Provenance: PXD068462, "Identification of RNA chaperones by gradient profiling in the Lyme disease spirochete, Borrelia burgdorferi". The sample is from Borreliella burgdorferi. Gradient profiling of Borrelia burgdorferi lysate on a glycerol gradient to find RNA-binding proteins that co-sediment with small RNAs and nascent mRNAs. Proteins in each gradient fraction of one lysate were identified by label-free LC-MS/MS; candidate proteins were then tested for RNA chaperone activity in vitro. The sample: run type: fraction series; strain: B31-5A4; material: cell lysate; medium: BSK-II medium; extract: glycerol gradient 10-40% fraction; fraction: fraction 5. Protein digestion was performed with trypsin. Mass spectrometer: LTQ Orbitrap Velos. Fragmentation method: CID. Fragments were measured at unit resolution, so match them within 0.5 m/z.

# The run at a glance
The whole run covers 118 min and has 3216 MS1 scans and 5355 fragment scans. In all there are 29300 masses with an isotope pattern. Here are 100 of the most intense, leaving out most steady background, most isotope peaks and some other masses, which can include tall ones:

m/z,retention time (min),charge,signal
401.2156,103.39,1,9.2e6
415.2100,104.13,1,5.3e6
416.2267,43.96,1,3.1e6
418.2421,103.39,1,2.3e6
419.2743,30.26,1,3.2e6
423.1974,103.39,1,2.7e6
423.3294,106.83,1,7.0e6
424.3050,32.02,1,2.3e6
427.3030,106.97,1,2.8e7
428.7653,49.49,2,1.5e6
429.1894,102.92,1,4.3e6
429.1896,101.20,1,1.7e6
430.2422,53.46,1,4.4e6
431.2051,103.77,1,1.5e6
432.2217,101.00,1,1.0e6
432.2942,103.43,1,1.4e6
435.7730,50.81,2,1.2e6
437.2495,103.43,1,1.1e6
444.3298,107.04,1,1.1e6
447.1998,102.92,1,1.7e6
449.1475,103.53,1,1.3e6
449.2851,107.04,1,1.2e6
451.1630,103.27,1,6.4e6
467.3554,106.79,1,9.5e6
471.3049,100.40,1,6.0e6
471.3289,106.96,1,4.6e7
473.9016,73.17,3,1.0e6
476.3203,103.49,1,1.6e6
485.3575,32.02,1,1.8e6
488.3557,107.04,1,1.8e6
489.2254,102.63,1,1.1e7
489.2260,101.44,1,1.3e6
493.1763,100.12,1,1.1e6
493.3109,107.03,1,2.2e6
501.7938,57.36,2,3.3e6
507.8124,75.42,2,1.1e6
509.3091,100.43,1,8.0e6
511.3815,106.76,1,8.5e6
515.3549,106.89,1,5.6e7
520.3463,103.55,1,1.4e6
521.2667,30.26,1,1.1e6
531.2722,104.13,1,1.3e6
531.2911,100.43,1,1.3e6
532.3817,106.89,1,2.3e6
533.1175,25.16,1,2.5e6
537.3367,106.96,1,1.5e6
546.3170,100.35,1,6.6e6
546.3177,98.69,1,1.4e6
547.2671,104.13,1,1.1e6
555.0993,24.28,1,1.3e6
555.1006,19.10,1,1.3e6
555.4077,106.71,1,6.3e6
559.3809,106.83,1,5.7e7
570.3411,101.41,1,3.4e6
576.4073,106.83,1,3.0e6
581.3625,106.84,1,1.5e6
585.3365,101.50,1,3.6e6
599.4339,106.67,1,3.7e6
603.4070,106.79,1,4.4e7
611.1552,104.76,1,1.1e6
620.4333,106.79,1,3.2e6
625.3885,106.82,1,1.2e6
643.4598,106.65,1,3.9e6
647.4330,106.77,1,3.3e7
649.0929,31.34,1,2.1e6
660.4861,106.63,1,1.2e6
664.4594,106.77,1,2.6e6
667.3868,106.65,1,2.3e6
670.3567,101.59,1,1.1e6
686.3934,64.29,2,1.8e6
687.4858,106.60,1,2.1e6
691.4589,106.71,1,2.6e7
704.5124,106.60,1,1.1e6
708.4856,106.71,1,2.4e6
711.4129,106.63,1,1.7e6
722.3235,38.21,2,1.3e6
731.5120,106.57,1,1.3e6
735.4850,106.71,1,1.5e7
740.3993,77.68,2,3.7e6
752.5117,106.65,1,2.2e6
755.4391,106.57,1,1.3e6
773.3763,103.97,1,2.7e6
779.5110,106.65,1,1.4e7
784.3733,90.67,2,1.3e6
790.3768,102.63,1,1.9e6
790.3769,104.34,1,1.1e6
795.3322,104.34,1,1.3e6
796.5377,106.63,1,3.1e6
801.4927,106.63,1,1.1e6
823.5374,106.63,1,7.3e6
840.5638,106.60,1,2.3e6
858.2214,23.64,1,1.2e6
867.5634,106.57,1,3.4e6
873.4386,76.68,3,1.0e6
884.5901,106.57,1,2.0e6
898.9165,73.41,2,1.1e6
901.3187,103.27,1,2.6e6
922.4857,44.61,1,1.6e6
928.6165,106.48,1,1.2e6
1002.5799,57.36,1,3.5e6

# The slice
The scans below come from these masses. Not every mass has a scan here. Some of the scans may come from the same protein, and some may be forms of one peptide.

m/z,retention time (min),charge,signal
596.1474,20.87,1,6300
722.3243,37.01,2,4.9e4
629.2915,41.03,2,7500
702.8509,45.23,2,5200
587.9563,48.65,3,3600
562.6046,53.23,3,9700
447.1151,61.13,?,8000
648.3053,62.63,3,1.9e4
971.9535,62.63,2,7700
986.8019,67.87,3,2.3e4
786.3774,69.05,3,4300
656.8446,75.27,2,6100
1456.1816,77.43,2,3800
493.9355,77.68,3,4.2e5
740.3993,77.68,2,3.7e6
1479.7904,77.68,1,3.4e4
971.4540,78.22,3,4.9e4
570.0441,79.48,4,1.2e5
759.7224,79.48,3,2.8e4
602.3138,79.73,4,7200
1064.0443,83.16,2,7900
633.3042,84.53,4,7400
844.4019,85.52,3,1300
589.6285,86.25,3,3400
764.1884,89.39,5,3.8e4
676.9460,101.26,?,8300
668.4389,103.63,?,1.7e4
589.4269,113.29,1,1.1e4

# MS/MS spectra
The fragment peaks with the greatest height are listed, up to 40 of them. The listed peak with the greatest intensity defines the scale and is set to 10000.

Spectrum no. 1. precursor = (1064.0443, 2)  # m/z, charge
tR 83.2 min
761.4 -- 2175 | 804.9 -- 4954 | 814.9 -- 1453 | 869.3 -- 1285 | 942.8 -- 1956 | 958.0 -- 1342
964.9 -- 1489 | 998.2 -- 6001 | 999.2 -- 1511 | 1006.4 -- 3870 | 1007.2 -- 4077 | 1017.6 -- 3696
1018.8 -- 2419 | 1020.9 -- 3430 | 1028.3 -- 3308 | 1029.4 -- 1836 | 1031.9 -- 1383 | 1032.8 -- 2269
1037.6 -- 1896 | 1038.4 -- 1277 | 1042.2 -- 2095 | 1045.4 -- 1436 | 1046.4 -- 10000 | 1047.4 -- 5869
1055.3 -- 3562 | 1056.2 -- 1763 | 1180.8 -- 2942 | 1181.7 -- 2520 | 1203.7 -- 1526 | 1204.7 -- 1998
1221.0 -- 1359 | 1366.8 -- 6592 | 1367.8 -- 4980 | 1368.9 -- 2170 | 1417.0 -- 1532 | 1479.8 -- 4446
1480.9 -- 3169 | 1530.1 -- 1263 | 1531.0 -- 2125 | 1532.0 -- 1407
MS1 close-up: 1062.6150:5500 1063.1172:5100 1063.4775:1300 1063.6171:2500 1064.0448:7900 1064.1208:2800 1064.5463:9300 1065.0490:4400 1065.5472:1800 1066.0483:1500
Suggested sequence: DQFEKLGEYGFQNALIVR [fairly high, 90%]
Marked peaks: 761.4 is b6; 804.9 is y14++; 869.3 is y15++; 1006.4 is y17++; 1017.6 is y9; 1018.8 is y9 isotope; 1055.3 is precursor-H2O++; 1180.8 is y10; 1181.7 is y10 isotope; 1366.8 is y12; 1367.8 is y12 isotope; 1479.8 is y13; 1480.9 is y13 isotope

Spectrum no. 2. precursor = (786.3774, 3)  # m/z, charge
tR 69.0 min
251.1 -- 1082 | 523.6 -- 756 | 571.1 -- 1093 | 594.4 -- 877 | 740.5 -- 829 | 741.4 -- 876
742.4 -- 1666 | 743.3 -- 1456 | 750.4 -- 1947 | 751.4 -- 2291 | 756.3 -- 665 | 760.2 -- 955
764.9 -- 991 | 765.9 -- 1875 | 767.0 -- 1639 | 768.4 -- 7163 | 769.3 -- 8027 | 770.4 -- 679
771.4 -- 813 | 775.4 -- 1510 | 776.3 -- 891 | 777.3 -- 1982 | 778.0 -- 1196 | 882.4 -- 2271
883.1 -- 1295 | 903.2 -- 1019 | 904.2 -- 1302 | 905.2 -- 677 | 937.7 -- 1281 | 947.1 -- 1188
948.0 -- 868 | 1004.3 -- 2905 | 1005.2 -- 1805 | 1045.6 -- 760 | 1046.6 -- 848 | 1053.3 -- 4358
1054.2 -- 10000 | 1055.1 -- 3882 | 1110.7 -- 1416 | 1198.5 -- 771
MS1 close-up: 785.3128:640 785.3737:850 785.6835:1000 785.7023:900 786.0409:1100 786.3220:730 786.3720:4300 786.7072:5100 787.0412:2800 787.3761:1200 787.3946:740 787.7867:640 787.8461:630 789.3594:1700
Suggested sequence: HLVDEPQNLIKQN[Deamidated]C[Carbamidomethyl]DQ[Deamidated]FEK [low, 40%]; alternatively HLVDEPQNLIKQ[Deamidated]NC[Carbamidomethyl]DQ[Deamidated]FEK [very low, 35%]; alternatively HLVDEPQNLIKQ[Deamidated]NC[Carbamidomethyl]DQFEK isolated at M+1 [very low, 10%]
Marked peaks (best match): 251.1 is b2; 523.6 is b9++; 594.4 is b5; 765.9 is b13++; 882.4 is y14++; 903.2 is b15++; 947.1 is y15++; 1004.3 is y16++; 1046.6 is b9; 1054.2 is y17++; 1110.7 is y18++; 1198.5 is y9

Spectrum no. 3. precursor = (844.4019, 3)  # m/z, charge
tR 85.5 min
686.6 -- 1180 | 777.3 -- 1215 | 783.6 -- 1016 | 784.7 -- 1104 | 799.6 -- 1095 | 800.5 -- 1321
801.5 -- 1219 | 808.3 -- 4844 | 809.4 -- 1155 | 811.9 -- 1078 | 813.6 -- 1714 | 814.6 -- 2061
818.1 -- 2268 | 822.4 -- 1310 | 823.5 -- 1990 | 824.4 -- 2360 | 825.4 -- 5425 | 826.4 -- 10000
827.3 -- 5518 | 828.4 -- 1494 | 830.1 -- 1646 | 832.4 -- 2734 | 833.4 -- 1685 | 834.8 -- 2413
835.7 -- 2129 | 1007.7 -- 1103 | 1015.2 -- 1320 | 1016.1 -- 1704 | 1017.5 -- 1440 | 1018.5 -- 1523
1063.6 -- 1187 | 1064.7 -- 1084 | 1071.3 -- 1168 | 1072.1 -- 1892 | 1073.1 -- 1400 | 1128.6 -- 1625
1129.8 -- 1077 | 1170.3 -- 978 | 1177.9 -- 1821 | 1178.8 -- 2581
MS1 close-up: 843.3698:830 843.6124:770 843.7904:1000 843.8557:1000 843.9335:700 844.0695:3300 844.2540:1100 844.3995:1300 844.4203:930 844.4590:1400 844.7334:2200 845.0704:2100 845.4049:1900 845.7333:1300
Suggested sequence: QNC[Carbamidomethyl]DQ[Deamidated]FEKLGEYGFQN[Deamidated]ALIVR [very low, 20%]; alternatively QN[Deamidated]C[Carbamidomethyl]DQFEKLGEYGFQN[Deamidated]ALIVR [very low, 15%]; alternatively QNC[Carbamidomethyl]DQFEKLGEYGFQN[Deamidated]ALIVR isolated at M+1 [very low, 15%]; alternatively Q[Deamidated]NC[Carbamidomethyl]DQFEKLGEYGFQN[Deamidated]ALIVR [very low, 10%]; alternatively none of these [low, 40%]
Marked peaks (best match): 686.6 is y6; 814.6 is y7; 1018.5 is y9

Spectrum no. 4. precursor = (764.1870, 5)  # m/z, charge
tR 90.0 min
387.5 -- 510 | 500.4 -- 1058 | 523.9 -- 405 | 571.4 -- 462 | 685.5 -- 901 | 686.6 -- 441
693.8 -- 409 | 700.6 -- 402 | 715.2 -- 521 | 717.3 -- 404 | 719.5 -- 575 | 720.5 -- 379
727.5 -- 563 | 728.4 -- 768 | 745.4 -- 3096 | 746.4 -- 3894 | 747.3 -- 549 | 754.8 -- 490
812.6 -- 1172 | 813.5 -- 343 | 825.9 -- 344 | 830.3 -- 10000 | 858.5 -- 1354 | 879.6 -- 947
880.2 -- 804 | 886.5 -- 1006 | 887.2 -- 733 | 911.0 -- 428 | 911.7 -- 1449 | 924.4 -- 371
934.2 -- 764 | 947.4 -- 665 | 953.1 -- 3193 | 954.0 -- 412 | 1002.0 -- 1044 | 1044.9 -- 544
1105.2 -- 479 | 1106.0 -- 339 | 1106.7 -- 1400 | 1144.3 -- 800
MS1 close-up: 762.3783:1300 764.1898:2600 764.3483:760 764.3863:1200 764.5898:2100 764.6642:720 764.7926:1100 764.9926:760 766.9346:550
Suggested sequence: HLVDEPQNLIKQNC[Carbamidomethyl]DQFEKLGEYGFQNALIVR isolated at M+1 [low, 55%]; alternatively HLVDEPQN[Deamidated]LIKQNC[Carbamidomethyl]DQFEKLGEYGFQNALIVR [very low, 5%]; alternatively HLVDEPQNLIKQN[Deamidated]C[Carbamidomethyl]DQFEKLGEYGFQNALIVR [very low, 5%]; alternatively HLVDEPQ[Deamidated]NLIKQNC[Carbamidomethyl]DQFEKLGEYGFQNALIVR [very low, 5%]; alternatively none of these [very low, 30%]
Marked peaks (best match): 387.5 is y3; 500.4 is y4; 523.9 is b9++; 571.4 is y5; 685.5 is y6; 686.6 is y6 isotope; 879.6 is b22+++; 886.5 is y22+++; 953.1 is b24+++; 1002.0 is b25+++; 1105.2 is b18++

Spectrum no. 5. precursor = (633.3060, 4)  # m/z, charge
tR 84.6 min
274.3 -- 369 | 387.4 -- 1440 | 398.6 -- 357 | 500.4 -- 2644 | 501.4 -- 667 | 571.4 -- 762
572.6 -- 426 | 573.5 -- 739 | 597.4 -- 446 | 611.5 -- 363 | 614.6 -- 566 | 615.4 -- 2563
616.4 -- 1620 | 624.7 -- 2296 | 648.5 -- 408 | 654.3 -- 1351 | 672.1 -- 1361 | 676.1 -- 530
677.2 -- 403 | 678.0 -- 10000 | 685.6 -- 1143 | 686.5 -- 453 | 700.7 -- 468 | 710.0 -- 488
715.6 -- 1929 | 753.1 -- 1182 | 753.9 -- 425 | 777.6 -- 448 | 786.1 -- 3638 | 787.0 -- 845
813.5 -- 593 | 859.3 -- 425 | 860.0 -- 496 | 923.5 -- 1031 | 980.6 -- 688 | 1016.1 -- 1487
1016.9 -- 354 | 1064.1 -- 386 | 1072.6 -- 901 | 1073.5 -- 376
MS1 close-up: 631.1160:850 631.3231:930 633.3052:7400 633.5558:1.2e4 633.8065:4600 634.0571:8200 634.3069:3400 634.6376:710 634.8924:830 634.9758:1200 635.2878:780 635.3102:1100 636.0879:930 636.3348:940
Suggested sequence: Q[Deamidated]NC[Carbamidomethyl]DQFEKLGEYGFQNALIVR [low, 50%]; alternatively QN[Deamidated]C[Carbamidomethyl]DQFEKLGEYGFQNALIVR [very low, 35%]; alternatively QNC[Carbamidomethyl]DQ[Deamidated]FEKLGEYGFQNALIVR [very low, 15%]
Marked peaks (best match): 274.3 is y2; 387.4 is y3; 500.4 is y4; 501.4 is y4 isotope; 571.4 is y5; 611.5 is b10++; 676.1 is b11++; 685.6 is y6; 686.5 is y6 isotope; 786.1 is b13++; 813.5 is y7; 859.3 is b14++; 923.5 is b15++; 980.6 is b16++; 1016.1 is b17++; 1072.6 is b18++

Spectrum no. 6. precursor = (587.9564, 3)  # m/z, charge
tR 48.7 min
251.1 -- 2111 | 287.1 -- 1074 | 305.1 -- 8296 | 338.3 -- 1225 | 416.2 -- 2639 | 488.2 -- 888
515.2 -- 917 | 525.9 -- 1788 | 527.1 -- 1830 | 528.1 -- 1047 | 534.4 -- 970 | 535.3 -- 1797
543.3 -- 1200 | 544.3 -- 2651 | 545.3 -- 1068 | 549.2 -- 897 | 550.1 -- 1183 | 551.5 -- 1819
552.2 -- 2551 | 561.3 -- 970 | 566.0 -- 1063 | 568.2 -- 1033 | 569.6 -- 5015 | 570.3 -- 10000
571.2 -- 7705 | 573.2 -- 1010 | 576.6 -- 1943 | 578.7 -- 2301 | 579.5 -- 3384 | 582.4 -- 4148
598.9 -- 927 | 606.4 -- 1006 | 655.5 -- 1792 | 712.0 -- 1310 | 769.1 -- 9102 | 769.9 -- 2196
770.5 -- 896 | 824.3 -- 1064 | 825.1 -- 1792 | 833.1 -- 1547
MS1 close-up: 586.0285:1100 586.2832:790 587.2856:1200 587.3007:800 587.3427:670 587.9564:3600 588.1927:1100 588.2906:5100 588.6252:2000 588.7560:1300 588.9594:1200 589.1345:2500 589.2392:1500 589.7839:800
Suggested sequence: PQNLIKQNC[Carbamidomethyl]DQFEK [high, 99%]
Marked peaks: 549.2 is b5-NH3 or b9++; 551.5 is y4; 598.9 is y9++; 606.4 is b10++; 655.5 is y10++; 712.0 is y11++; 769.1 is y12++; 833.1 is y13++

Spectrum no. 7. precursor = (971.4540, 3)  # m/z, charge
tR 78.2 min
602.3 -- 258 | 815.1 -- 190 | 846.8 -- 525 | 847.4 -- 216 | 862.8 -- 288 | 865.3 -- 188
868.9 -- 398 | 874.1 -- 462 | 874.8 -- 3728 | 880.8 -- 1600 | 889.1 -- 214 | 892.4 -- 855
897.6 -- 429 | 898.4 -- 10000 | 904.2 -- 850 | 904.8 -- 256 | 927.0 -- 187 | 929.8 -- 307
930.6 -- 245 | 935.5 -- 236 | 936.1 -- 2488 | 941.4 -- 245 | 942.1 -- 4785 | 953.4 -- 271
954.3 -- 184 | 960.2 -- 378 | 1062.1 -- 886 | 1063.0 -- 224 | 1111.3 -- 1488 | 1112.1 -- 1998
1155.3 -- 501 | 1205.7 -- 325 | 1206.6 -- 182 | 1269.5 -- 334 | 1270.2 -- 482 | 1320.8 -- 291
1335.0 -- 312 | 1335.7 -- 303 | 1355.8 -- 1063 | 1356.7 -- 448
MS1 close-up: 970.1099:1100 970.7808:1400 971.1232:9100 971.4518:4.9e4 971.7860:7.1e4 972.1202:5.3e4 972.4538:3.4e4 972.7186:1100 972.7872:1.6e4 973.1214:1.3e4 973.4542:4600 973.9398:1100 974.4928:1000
Suggested sequence: no confident match

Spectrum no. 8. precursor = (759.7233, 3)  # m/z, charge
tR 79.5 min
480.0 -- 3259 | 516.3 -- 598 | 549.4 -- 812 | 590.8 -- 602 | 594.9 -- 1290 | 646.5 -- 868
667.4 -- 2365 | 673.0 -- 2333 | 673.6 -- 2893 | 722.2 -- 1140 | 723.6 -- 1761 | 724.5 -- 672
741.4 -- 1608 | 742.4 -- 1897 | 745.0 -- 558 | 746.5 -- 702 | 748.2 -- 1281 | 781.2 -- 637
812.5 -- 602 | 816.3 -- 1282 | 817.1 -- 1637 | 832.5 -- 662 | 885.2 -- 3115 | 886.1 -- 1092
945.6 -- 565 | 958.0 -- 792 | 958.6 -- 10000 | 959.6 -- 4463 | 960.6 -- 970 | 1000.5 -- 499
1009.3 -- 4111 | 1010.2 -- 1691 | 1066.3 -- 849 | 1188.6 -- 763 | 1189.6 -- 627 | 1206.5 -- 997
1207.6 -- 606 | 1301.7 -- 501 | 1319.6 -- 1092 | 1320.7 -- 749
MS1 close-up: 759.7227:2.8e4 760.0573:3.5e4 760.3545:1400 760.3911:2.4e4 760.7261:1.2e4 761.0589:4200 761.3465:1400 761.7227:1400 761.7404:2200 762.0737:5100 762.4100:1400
Suggested sequence: LFTFHADIC[Carbamidomethyl]TLPDTEKQIK [high, 99%]
Marked peaks: 480.0 is y8++; 516.3 is y4; 594.9 is b10-H2O++; 646.5 is b5; 673.0 is y17+++; 673.6 is b17+++; 722.2 is y18+++; 723.6 is y12++; 746.5 is y6; 781.2 is y13++; 816.3 is y14++; 817.1 is b14++; 832.5 is b7; 885.2 is y15++; 958.6 is y8 or y16++; 1009.3 is y17++; 1066.3 is b18++; 1188.6 is b10-H2O; 1189.6 is b10-H2O isotope; 1206.5 is b10; 1207.6 is b10 isotope; 1301.7 is b11-H2O; 1319.6 is b11; 1320.7 is b11 isotope

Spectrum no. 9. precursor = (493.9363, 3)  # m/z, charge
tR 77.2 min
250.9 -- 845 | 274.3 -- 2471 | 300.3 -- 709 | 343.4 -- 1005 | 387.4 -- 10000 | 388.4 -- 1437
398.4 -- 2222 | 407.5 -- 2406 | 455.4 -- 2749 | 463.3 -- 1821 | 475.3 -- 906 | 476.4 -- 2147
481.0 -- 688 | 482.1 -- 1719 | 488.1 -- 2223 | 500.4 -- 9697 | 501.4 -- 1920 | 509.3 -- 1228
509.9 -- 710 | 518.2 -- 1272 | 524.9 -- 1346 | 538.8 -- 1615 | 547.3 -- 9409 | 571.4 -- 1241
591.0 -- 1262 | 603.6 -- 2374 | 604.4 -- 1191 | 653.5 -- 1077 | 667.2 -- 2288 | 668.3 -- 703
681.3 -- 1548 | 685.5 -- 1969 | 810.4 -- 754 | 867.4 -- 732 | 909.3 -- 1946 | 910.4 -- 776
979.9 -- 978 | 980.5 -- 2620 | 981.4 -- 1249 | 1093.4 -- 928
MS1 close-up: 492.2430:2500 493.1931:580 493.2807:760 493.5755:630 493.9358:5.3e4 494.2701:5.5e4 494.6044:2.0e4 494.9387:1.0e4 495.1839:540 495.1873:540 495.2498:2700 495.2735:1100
Suggested sequence: LGEYGFQNALIVR [high, 99%]
Marked peaks: 250.9 is y4++; 274.3 is y2; 300.3 is b3; 343.4 is y6++; 387.4 is y3; 388.4 is y3 isotope; 398.4 is b7++; 407.5 is y7++; 455.4 is b8++; 463.3 is b4; 481.0 is y8++; 488.1 is precursor-H2O+++; 500.4 is y4; 501.4 is y4 isotope; 509.3 is y9++; 547.3 is b10++; 571.4 is y5; 591.0 is y10++; 653.5 is b12++; 667.2 is b6; 668.3 is b6 isotope; 685.5 is y6; 909.3 is b8; 910.4 is b8 isotope; 980.5 is b9; 981.4 is b9 isotope

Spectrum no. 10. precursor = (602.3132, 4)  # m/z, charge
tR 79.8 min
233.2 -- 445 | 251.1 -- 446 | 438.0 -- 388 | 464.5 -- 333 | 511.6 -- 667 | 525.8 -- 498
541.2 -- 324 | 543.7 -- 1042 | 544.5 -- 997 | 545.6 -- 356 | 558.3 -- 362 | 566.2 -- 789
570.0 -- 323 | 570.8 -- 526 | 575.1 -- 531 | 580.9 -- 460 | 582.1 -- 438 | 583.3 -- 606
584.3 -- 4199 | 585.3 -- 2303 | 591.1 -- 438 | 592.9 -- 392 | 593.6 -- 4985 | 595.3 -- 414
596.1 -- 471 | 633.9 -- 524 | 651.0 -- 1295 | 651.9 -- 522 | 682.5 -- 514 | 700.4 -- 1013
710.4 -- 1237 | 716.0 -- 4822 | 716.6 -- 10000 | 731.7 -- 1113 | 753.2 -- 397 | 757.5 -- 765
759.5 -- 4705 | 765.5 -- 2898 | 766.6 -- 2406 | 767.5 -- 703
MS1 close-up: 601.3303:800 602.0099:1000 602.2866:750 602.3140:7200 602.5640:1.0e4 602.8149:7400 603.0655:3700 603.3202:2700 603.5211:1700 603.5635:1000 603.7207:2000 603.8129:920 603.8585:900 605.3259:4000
Suggested sequence: no reliable match

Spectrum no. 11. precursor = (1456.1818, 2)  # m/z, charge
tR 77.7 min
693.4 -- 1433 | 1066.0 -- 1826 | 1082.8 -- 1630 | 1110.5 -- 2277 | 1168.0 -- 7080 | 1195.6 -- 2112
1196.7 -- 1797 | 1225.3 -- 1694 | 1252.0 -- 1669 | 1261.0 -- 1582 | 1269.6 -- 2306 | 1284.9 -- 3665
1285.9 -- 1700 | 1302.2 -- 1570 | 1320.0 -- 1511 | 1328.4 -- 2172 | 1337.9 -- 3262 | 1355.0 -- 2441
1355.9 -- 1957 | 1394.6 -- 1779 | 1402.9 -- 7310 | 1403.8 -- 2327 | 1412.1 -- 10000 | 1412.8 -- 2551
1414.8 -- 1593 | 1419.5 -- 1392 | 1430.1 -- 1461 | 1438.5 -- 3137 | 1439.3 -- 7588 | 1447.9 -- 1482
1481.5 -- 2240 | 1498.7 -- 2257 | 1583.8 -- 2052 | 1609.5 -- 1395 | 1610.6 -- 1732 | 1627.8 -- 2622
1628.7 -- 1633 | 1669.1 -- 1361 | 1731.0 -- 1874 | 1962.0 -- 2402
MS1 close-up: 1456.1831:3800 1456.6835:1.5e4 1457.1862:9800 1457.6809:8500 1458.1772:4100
Suggested sequence: C[Carbamidomethyl]C[Carbamidomethyl]AADDKEAC[Carbamidomethyl]FAVEGPKLVVSTQTALA [high, 99%]
Marked peaks: 693.4 is b6; 1110.5 is y21++; 1168.0 is y22++; 1225.3 is y23++; 1261.0 is y24++; 1284.9 is y13; 1285.9 is y13 isotope; 1328.4 is b11; 1402.9 is b26-H2O++; 1412.1 is b26++; 1481.5 is b13-NH3; 1498.7 is b13; 1583.8 is y16; 1610.6 is b14-NH3; 1627.8 is b14; 1628.7 is b14 isotope; 1731.0 is y17; 1962.0 is y19

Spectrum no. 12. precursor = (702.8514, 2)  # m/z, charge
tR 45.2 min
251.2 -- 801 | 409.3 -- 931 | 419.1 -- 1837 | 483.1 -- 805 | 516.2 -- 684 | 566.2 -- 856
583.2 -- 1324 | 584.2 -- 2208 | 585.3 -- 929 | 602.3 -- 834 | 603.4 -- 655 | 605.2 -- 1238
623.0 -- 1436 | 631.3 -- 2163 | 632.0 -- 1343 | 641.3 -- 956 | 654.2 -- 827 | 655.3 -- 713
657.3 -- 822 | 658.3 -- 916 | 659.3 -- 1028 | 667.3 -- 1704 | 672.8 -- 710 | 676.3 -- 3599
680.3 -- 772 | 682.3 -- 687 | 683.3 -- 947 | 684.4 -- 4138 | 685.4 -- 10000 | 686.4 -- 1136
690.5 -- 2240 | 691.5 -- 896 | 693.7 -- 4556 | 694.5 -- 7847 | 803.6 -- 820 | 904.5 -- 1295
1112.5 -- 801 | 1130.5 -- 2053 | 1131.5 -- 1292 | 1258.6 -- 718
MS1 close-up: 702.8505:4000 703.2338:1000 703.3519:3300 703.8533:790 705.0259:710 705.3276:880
Suggested sequence: none found

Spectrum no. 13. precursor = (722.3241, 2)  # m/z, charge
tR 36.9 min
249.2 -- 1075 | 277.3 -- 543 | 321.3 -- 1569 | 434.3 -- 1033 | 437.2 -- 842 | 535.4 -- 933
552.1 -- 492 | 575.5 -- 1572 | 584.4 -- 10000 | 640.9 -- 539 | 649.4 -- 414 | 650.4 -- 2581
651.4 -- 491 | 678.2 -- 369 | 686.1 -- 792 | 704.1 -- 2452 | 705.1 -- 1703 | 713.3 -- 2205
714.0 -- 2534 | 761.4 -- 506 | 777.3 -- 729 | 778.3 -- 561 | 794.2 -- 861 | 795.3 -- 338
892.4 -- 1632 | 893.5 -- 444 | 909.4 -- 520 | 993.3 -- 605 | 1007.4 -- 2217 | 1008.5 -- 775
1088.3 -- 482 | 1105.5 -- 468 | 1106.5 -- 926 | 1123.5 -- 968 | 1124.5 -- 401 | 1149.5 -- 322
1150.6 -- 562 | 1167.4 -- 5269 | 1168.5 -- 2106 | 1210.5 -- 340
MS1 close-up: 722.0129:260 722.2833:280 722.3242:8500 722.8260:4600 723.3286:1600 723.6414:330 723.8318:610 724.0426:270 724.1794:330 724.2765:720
Suggested sequence: YIC[Carbamidomethyl]DNQDTISSK [high, 99%]
Marked peaks: 249.2 is a2; 277.3 is b2; 321.3 is y3; 434.3 is y4; 437.2 is b3; 535.4 is y5; 552.1 is b4; 575.5 is y10-H2O++; 584.4 is y10++; 640.9 is y11++; 650.4 is y6; 651.4 is y6 isotope; 713.3 is precursor-H2O++; 761.4 is y7-NH3; 777.3 is b6-NH3; 794.2 is b6; 795.3 is b6 isotope; 892.4 is y8; 893.5 is y8 isotope; 909.4 is b7; 993.3 is b8-NH3; 1007.4 is y9; 1008.5 is y9 isotope; 1105.5 is b9-H2O; 1106.5 is b9-NH3; 1123.5 is b9; 1124.5 is b9 isotope; 1149.5 is y10-H2O; 1150.6 is y10-NH3; 1167.4 is y10; 1168.5 is y10 isotope; 1210.5 is b10

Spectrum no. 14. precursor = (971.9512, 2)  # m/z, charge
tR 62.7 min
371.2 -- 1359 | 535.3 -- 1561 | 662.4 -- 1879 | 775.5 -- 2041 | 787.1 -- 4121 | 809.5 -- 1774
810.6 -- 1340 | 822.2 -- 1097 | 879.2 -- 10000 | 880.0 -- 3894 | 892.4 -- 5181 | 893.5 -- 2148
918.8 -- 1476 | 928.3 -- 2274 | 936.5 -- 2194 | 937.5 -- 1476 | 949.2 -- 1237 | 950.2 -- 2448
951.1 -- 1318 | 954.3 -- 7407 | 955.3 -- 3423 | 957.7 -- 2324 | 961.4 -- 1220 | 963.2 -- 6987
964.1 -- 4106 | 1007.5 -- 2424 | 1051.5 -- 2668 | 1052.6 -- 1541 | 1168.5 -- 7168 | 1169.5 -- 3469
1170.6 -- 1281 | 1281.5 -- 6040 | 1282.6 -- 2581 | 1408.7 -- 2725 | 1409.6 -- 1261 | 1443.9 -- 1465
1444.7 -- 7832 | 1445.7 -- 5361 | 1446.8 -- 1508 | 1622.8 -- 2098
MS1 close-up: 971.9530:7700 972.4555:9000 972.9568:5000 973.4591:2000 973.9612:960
Suggested sequence: ADLAKYIC[Carbamidomethyl]DNQ[Deamidated]DTISSK [low, 40%]; alternatively ADLAKYIC[Carbamidomethyl]DN[Deamidated]QDTISSK [very low, 30%]; alternatively none of these [very low, 30%]
Marked peaks (best match): 371.2 is b4; 535.3 is y5; 662.4 is b6; 775.5 is b7; 787.1 is y13++; 879.2 is y15++; 893.5 is y8; 936.5 is y16++; 963.2 is precursor-H2O++; 1168.5 is y10; 1169.5 is y10 isotope; 1281.5 is y11; 1282.6 is y11 isotope; 1408.7 is b12; 1409.6 is b12 isotope; 1444.7 is y12; 1445.7 is y12 isotope; 1622.8 is b14

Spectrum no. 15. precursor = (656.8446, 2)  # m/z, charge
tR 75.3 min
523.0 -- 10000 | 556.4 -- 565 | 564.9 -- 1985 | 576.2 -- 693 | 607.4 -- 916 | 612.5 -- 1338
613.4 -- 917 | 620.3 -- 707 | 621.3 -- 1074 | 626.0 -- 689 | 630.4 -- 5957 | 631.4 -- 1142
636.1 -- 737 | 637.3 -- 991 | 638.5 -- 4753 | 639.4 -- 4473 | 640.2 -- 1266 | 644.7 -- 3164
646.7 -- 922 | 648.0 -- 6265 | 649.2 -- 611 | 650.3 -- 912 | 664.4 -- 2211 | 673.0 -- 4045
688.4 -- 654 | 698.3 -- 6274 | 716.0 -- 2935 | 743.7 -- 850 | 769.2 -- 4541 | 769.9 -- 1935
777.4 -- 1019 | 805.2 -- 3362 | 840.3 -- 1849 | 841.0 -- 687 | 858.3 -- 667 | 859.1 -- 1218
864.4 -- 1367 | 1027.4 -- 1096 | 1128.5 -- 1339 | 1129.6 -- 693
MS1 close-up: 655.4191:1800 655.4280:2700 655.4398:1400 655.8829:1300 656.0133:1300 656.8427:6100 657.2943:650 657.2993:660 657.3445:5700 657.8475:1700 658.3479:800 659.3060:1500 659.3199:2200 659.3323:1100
Suggested sequence: AITYSIGDMLTK [high, 99%]
Marked peaks: 564.9 is y10++; 607.4 is y5; 612.5 is y11-H2O++; 621.3 is y11++ or a6; 648.0 is precursor-H2O++; 664.4 is y6; 688.4 is b7-H2O; 777.4 is y7; 864.4 is y8; 1027.4 is y9; 1128.5 is y10; 1129.6 is y10 isotope

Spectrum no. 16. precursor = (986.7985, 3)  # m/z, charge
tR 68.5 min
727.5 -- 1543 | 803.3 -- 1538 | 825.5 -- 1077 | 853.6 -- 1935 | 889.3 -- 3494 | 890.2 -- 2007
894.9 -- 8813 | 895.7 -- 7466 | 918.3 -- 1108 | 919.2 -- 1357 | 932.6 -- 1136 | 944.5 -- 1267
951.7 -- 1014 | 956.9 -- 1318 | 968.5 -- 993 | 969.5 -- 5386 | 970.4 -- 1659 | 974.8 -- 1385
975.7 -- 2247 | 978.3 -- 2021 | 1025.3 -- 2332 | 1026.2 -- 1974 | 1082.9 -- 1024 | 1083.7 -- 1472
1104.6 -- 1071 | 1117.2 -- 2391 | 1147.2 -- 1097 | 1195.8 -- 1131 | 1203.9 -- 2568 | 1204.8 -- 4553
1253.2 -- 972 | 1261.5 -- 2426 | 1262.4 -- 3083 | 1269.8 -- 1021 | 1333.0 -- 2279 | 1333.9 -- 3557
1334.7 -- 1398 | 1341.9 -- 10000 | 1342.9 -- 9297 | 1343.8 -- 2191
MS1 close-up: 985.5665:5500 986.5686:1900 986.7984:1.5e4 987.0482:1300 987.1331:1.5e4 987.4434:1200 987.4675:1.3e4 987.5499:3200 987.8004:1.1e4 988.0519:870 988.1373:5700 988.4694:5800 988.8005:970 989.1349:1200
Suggested sequence: YIC[Carbamidomethyl]DNQ[Deamidated]DTISSKLKEC[Carbamidomethyl]C[Carbamidomethyl]DKPLLEK [low, 40%]; alternatively YIC[Carbamidomethyl]DN[Deamidated]QDTISSKLKEC[Carbamidomethyl]C[Carbamidomethyl]DKPLLEK [very low, 20%]; alternatively none of these [low, 40%]
Marked peaks (best match): 727.5 is y6; 803.3 is y20+++; 825.5 is y7-NH3 or b14-H2O++; 894.9 is y22+++; 918.3 is y15++; 974.8 is y16++; 1025.3 is y17++; 1082.9 is y18++; 1147.2 is y19++; 1341.9 is y22++

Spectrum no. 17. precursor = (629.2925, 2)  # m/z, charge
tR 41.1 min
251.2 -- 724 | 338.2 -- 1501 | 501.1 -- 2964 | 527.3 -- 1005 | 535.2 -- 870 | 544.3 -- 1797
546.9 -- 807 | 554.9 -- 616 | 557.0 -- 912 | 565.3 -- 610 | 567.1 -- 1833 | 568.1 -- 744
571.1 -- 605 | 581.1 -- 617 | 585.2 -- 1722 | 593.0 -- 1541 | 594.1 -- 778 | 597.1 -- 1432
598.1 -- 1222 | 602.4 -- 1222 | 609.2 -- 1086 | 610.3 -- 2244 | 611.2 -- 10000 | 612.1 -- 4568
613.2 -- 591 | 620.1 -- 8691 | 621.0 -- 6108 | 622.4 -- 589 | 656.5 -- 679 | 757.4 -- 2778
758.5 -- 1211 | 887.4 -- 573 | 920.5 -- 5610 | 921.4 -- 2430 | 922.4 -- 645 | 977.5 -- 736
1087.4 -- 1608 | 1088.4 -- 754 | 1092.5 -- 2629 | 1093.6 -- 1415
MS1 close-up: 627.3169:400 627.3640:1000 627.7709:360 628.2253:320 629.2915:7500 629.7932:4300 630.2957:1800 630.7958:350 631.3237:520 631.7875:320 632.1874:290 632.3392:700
Suggested sequence: VASLRETYGDM[Oxidation] [high, 99%]
Marked peaks: 338.2 is y3; 501.1 is y4; 527.3 is b5; 535.2 is y9-H2O++; 544.3 is y9++; 546.9 is b10++; 602.4 is y5; 620.1 is precursor-H2O++; 656.5 is b6; 757.4 is b7; 758.5 is b7 isotope; 887.4 is y7; 920.5 is b8; 921.4 is b8 isotope; 977.5 is b9; 1087.4 is y9; 1088.4 is y9 isotope; 1092.5 is b10; 1093.6 is b10 isotope

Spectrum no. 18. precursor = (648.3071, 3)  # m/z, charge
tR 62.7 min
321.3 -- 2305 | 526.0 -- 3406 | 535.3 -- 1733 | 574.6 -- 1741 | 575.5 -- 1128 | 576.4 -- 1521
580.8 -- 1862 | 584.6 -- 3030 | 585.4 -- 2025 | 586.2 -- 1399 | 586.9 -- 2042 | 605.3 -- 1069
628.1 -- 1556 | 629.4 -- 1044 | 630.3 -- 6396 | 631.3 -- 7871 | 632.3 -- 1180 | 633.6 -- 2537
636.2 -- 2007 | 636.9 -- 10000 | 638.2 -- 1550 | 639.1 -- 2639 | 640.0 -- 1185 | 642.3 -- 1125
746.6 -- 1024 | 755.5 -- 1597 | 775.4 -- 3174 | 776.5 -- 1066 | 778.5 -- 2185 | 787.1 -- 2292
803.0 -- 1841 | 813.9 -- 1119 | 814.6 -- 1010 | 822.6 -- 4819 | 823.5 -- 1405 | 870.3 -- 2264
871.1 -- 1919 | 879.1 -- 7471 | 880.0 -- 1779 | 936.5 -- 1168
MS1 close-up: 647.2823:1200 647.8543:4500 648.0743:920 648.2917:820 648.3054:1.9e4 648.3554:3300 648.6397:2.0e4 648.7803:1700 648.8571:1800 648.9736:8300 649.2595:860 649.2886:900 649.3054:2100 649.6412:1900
Compared with scan 13, the neutral mass is about 499.27 Da heavier. Recurring here: that scan's y3, y5 and y10++.
Suggested sequence: ADLAKYIC[Carbamidomethyl]DN[Deamidated]QDTISSK [medium, 80%]; alternatively ADLAKYIC[Carbamidomethyl]DNQ[Deamidated]DTISSK [very low, 15%]
Marked peaks (best match): 321.3 is y3; 526.0 is b9++; 535.3 is y5; 584.6 is y10++; 755.5 is b13++; 775.4 is b7; 776.5 is b7 isotope; 778.5 is y7; 787.1 is y13++; 803.0 is b14-H2O++; 822.6 is y14++; 879.1 is y15++; 936.5 is y16++

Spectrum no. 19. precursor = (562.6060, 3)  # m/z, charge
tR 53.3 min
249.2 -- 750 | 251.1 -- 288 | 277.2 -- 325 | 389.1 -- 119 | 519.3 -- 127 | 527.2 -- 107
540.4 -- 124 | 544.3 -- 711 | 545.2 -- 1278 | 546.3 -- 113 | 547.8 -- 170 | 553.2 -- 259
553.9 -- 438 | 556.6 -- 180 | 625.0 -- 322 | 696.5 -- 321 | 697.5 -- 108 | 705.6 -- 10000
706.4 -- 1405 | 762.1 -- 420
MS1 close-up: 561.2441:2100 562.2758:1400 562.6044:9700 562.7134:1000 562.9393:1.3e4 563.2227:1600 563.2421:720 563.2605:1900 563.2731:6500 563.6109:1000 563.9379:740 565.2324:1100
Suggested sequence: YIC[Carbamidomethyl]DN[Deamidated]QDTISSKLK [low, 40%]; alternatively YIC[Carbamidomethyl]DNQ[Deamidated]DTISSKLK [very low, 30%]; alternatively none of these [very low, 30%]
Marked peaks (best match): 249.2 is a2; 277.2 is b2; 544.3 is y5-H2O; 545.2 is y5-NH3; 546.3 is y5-NH3 isotope; 553.9 is b9-H2O++; 696.5 is y12-H2O++; 705.6 is y12++

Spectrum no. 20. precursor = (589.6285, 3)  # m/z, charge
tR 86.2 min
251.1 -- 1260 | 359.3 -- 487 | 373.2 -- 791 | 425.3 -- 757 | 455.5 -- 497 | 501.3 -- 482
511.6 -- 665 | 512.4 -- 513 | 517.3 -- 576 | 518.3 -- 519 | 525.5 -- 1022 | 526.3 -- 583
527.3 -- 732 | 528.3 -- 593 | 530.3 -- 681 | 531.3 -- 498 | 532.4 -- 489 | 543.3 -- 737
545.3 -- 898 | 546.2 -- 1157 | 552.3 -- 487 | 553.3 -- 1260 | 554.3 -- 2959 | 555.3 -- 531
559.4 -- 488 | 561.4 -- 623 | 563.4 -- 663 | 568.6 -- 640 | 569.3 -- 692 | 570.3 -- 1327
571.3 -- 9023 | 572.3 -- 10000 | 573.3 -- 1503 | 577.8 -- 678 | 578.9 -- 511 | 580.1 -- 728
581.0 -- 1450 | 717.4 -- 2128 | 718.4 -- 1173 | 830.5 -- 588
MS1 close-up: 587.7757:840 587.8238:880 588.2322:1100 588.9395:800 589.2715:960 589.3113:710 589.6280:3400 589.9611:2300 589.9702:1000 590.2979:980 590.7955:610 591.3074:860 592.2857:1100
Suggested sequence: AKDAFLGSFLYEYSR [fairly high, 85%]; alternatively none of these [very low, 15%]
Marked peaks: 425.3 is y3; 554.3 is y4; 555.3 is y4 isotope; 561.4 is y9++; 717.4 is y5; 718.4 is y5 isotope; 830.5 is y6

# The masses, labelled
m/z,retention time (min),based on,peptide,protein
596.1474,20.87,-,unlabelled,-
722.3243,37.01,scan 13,YIC[Carbamidomethyl]DNQDTISSK,"ALB of Bos taurus, a contaminant"
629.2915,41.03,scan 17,VASLRETYGDM[Oxidation],"ALB of Bos taurus, a contaminant"
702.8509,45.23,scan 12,unlabelled,-
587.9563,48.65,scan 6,PQNLIKQNC[Carbamidomethyl]DQFEK,"ALB of Bos taurus, a contaminant"
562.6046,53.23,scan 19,YIC[Carbamidomethyl]DN[Deamidated]QDTISSKLK (only a guess),"ALB of Bos taurus, a contaminant, if the peptide is right"
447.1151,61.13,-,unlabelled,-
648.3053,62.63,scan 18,ADLAKYIC[Carbamidomethyl]DN[Deamidated]QDTISSK (site uncertain),"ALB of Bos taurus, a contaminant"
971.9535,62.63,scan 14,ADLAKYIC[Carbamidomethyl]DNQ[Deamidated]DTISSK (only a guess),"ALB of Bos taurus, a contaminant, if the peptide is right"
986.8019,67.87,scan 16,YIC[Carbamidomethyl]DNQ[Deamidated]DTISSKLKEC[Carbamidomethyl]C[Carbamidomethyl]DKPLLEK (only a guess),"ALB of Bos taurus, a contaminant, if the peptide is right"
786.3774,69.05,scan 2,HLVDEPQNLIKQN[Deamidated]C[Carbamidomethyl]DQ[Deamidated]FEK (modification uncertain),"ALB of Bos taurus, a contaminant"
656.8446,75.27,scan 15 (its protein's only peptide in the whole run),AITYSIGDMLTK,rpsH (rests on one peptide)
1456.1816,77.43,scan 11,C[Carbamidomethyl]C[Carbamidomethyl]AADDKEAC[Carbamidomethyl]FAVEGPKLVVSTQTALA,"ALB of Bos taurus, a contaminant"
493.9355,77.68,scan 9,LGEYGFQNALIVR,"ALB of Bos taurus, a contaminant"
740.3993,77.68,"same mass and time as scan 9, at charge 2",LGEYGFQNALIVR,"ALB of Bos taurus, a contaminant"
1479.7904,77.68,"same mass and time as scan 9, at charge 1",LGEYGFQNALIVR,"ALB of Bos taurus, a contaminant"
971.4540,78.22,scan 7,unlabelled,-
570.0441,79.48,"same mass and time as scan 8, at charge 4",LFTFHADIC[Carbamidomethyl]TLPDTEKQIK,"ALB of Bos taurus, a contaminant"
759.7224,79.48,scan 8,LFTFHADIC[Carbamidomethyl]TLPDTEKQIK,"ALB of Bos taurus, a contaminant"
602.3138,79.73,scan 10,unlabelled,-
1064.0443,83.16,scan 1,DQFEKLGEYGFQNALIVR,"ALB of Bos taurus, a contaminant"
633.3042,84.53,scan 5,Q[Deamidated]NC[Carbamidomethyl]DQFEKLGEYGFQNALIVR (site uncertain),"ALB of Bos taurus, a contaminant"
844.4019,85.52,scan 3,QNC[Carbamidomethyl]DQ[Deamidated]FEKLGEYGFQN[Deamidated]ALIVR (only a guess),"ALB of Bos taurus, a contaminant, if the peptide is right"
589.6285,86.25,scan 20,AKDAFLGSFLYEYSR,"ALB of Bos taurus, a contaminant"
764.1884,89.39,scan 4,HLVDEPQNLIKQNC[Carbamidomethyl]DQFEKLGEYGFQNALIVR isolated at M+1 (uncertain),"ALB of Bos taurus, a contaminant, if the peptide is right"
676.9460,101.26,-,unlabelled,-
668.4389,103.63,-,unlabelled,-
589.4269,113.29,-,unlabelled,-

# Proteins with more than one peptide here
- Scans 1, 2, 5, 6, 8, 9, 11, 13, 17, 18 and 20: 11 peptides of Albumin (ALB, P02769, Bos taurus), a common contaminant. These scans cover residues 101-111, 281-297, 345-359, 402-433, 529-547 and 581-607 of its 607 residues. Scans 3, 4, 14, 16 and 19 may belong here too.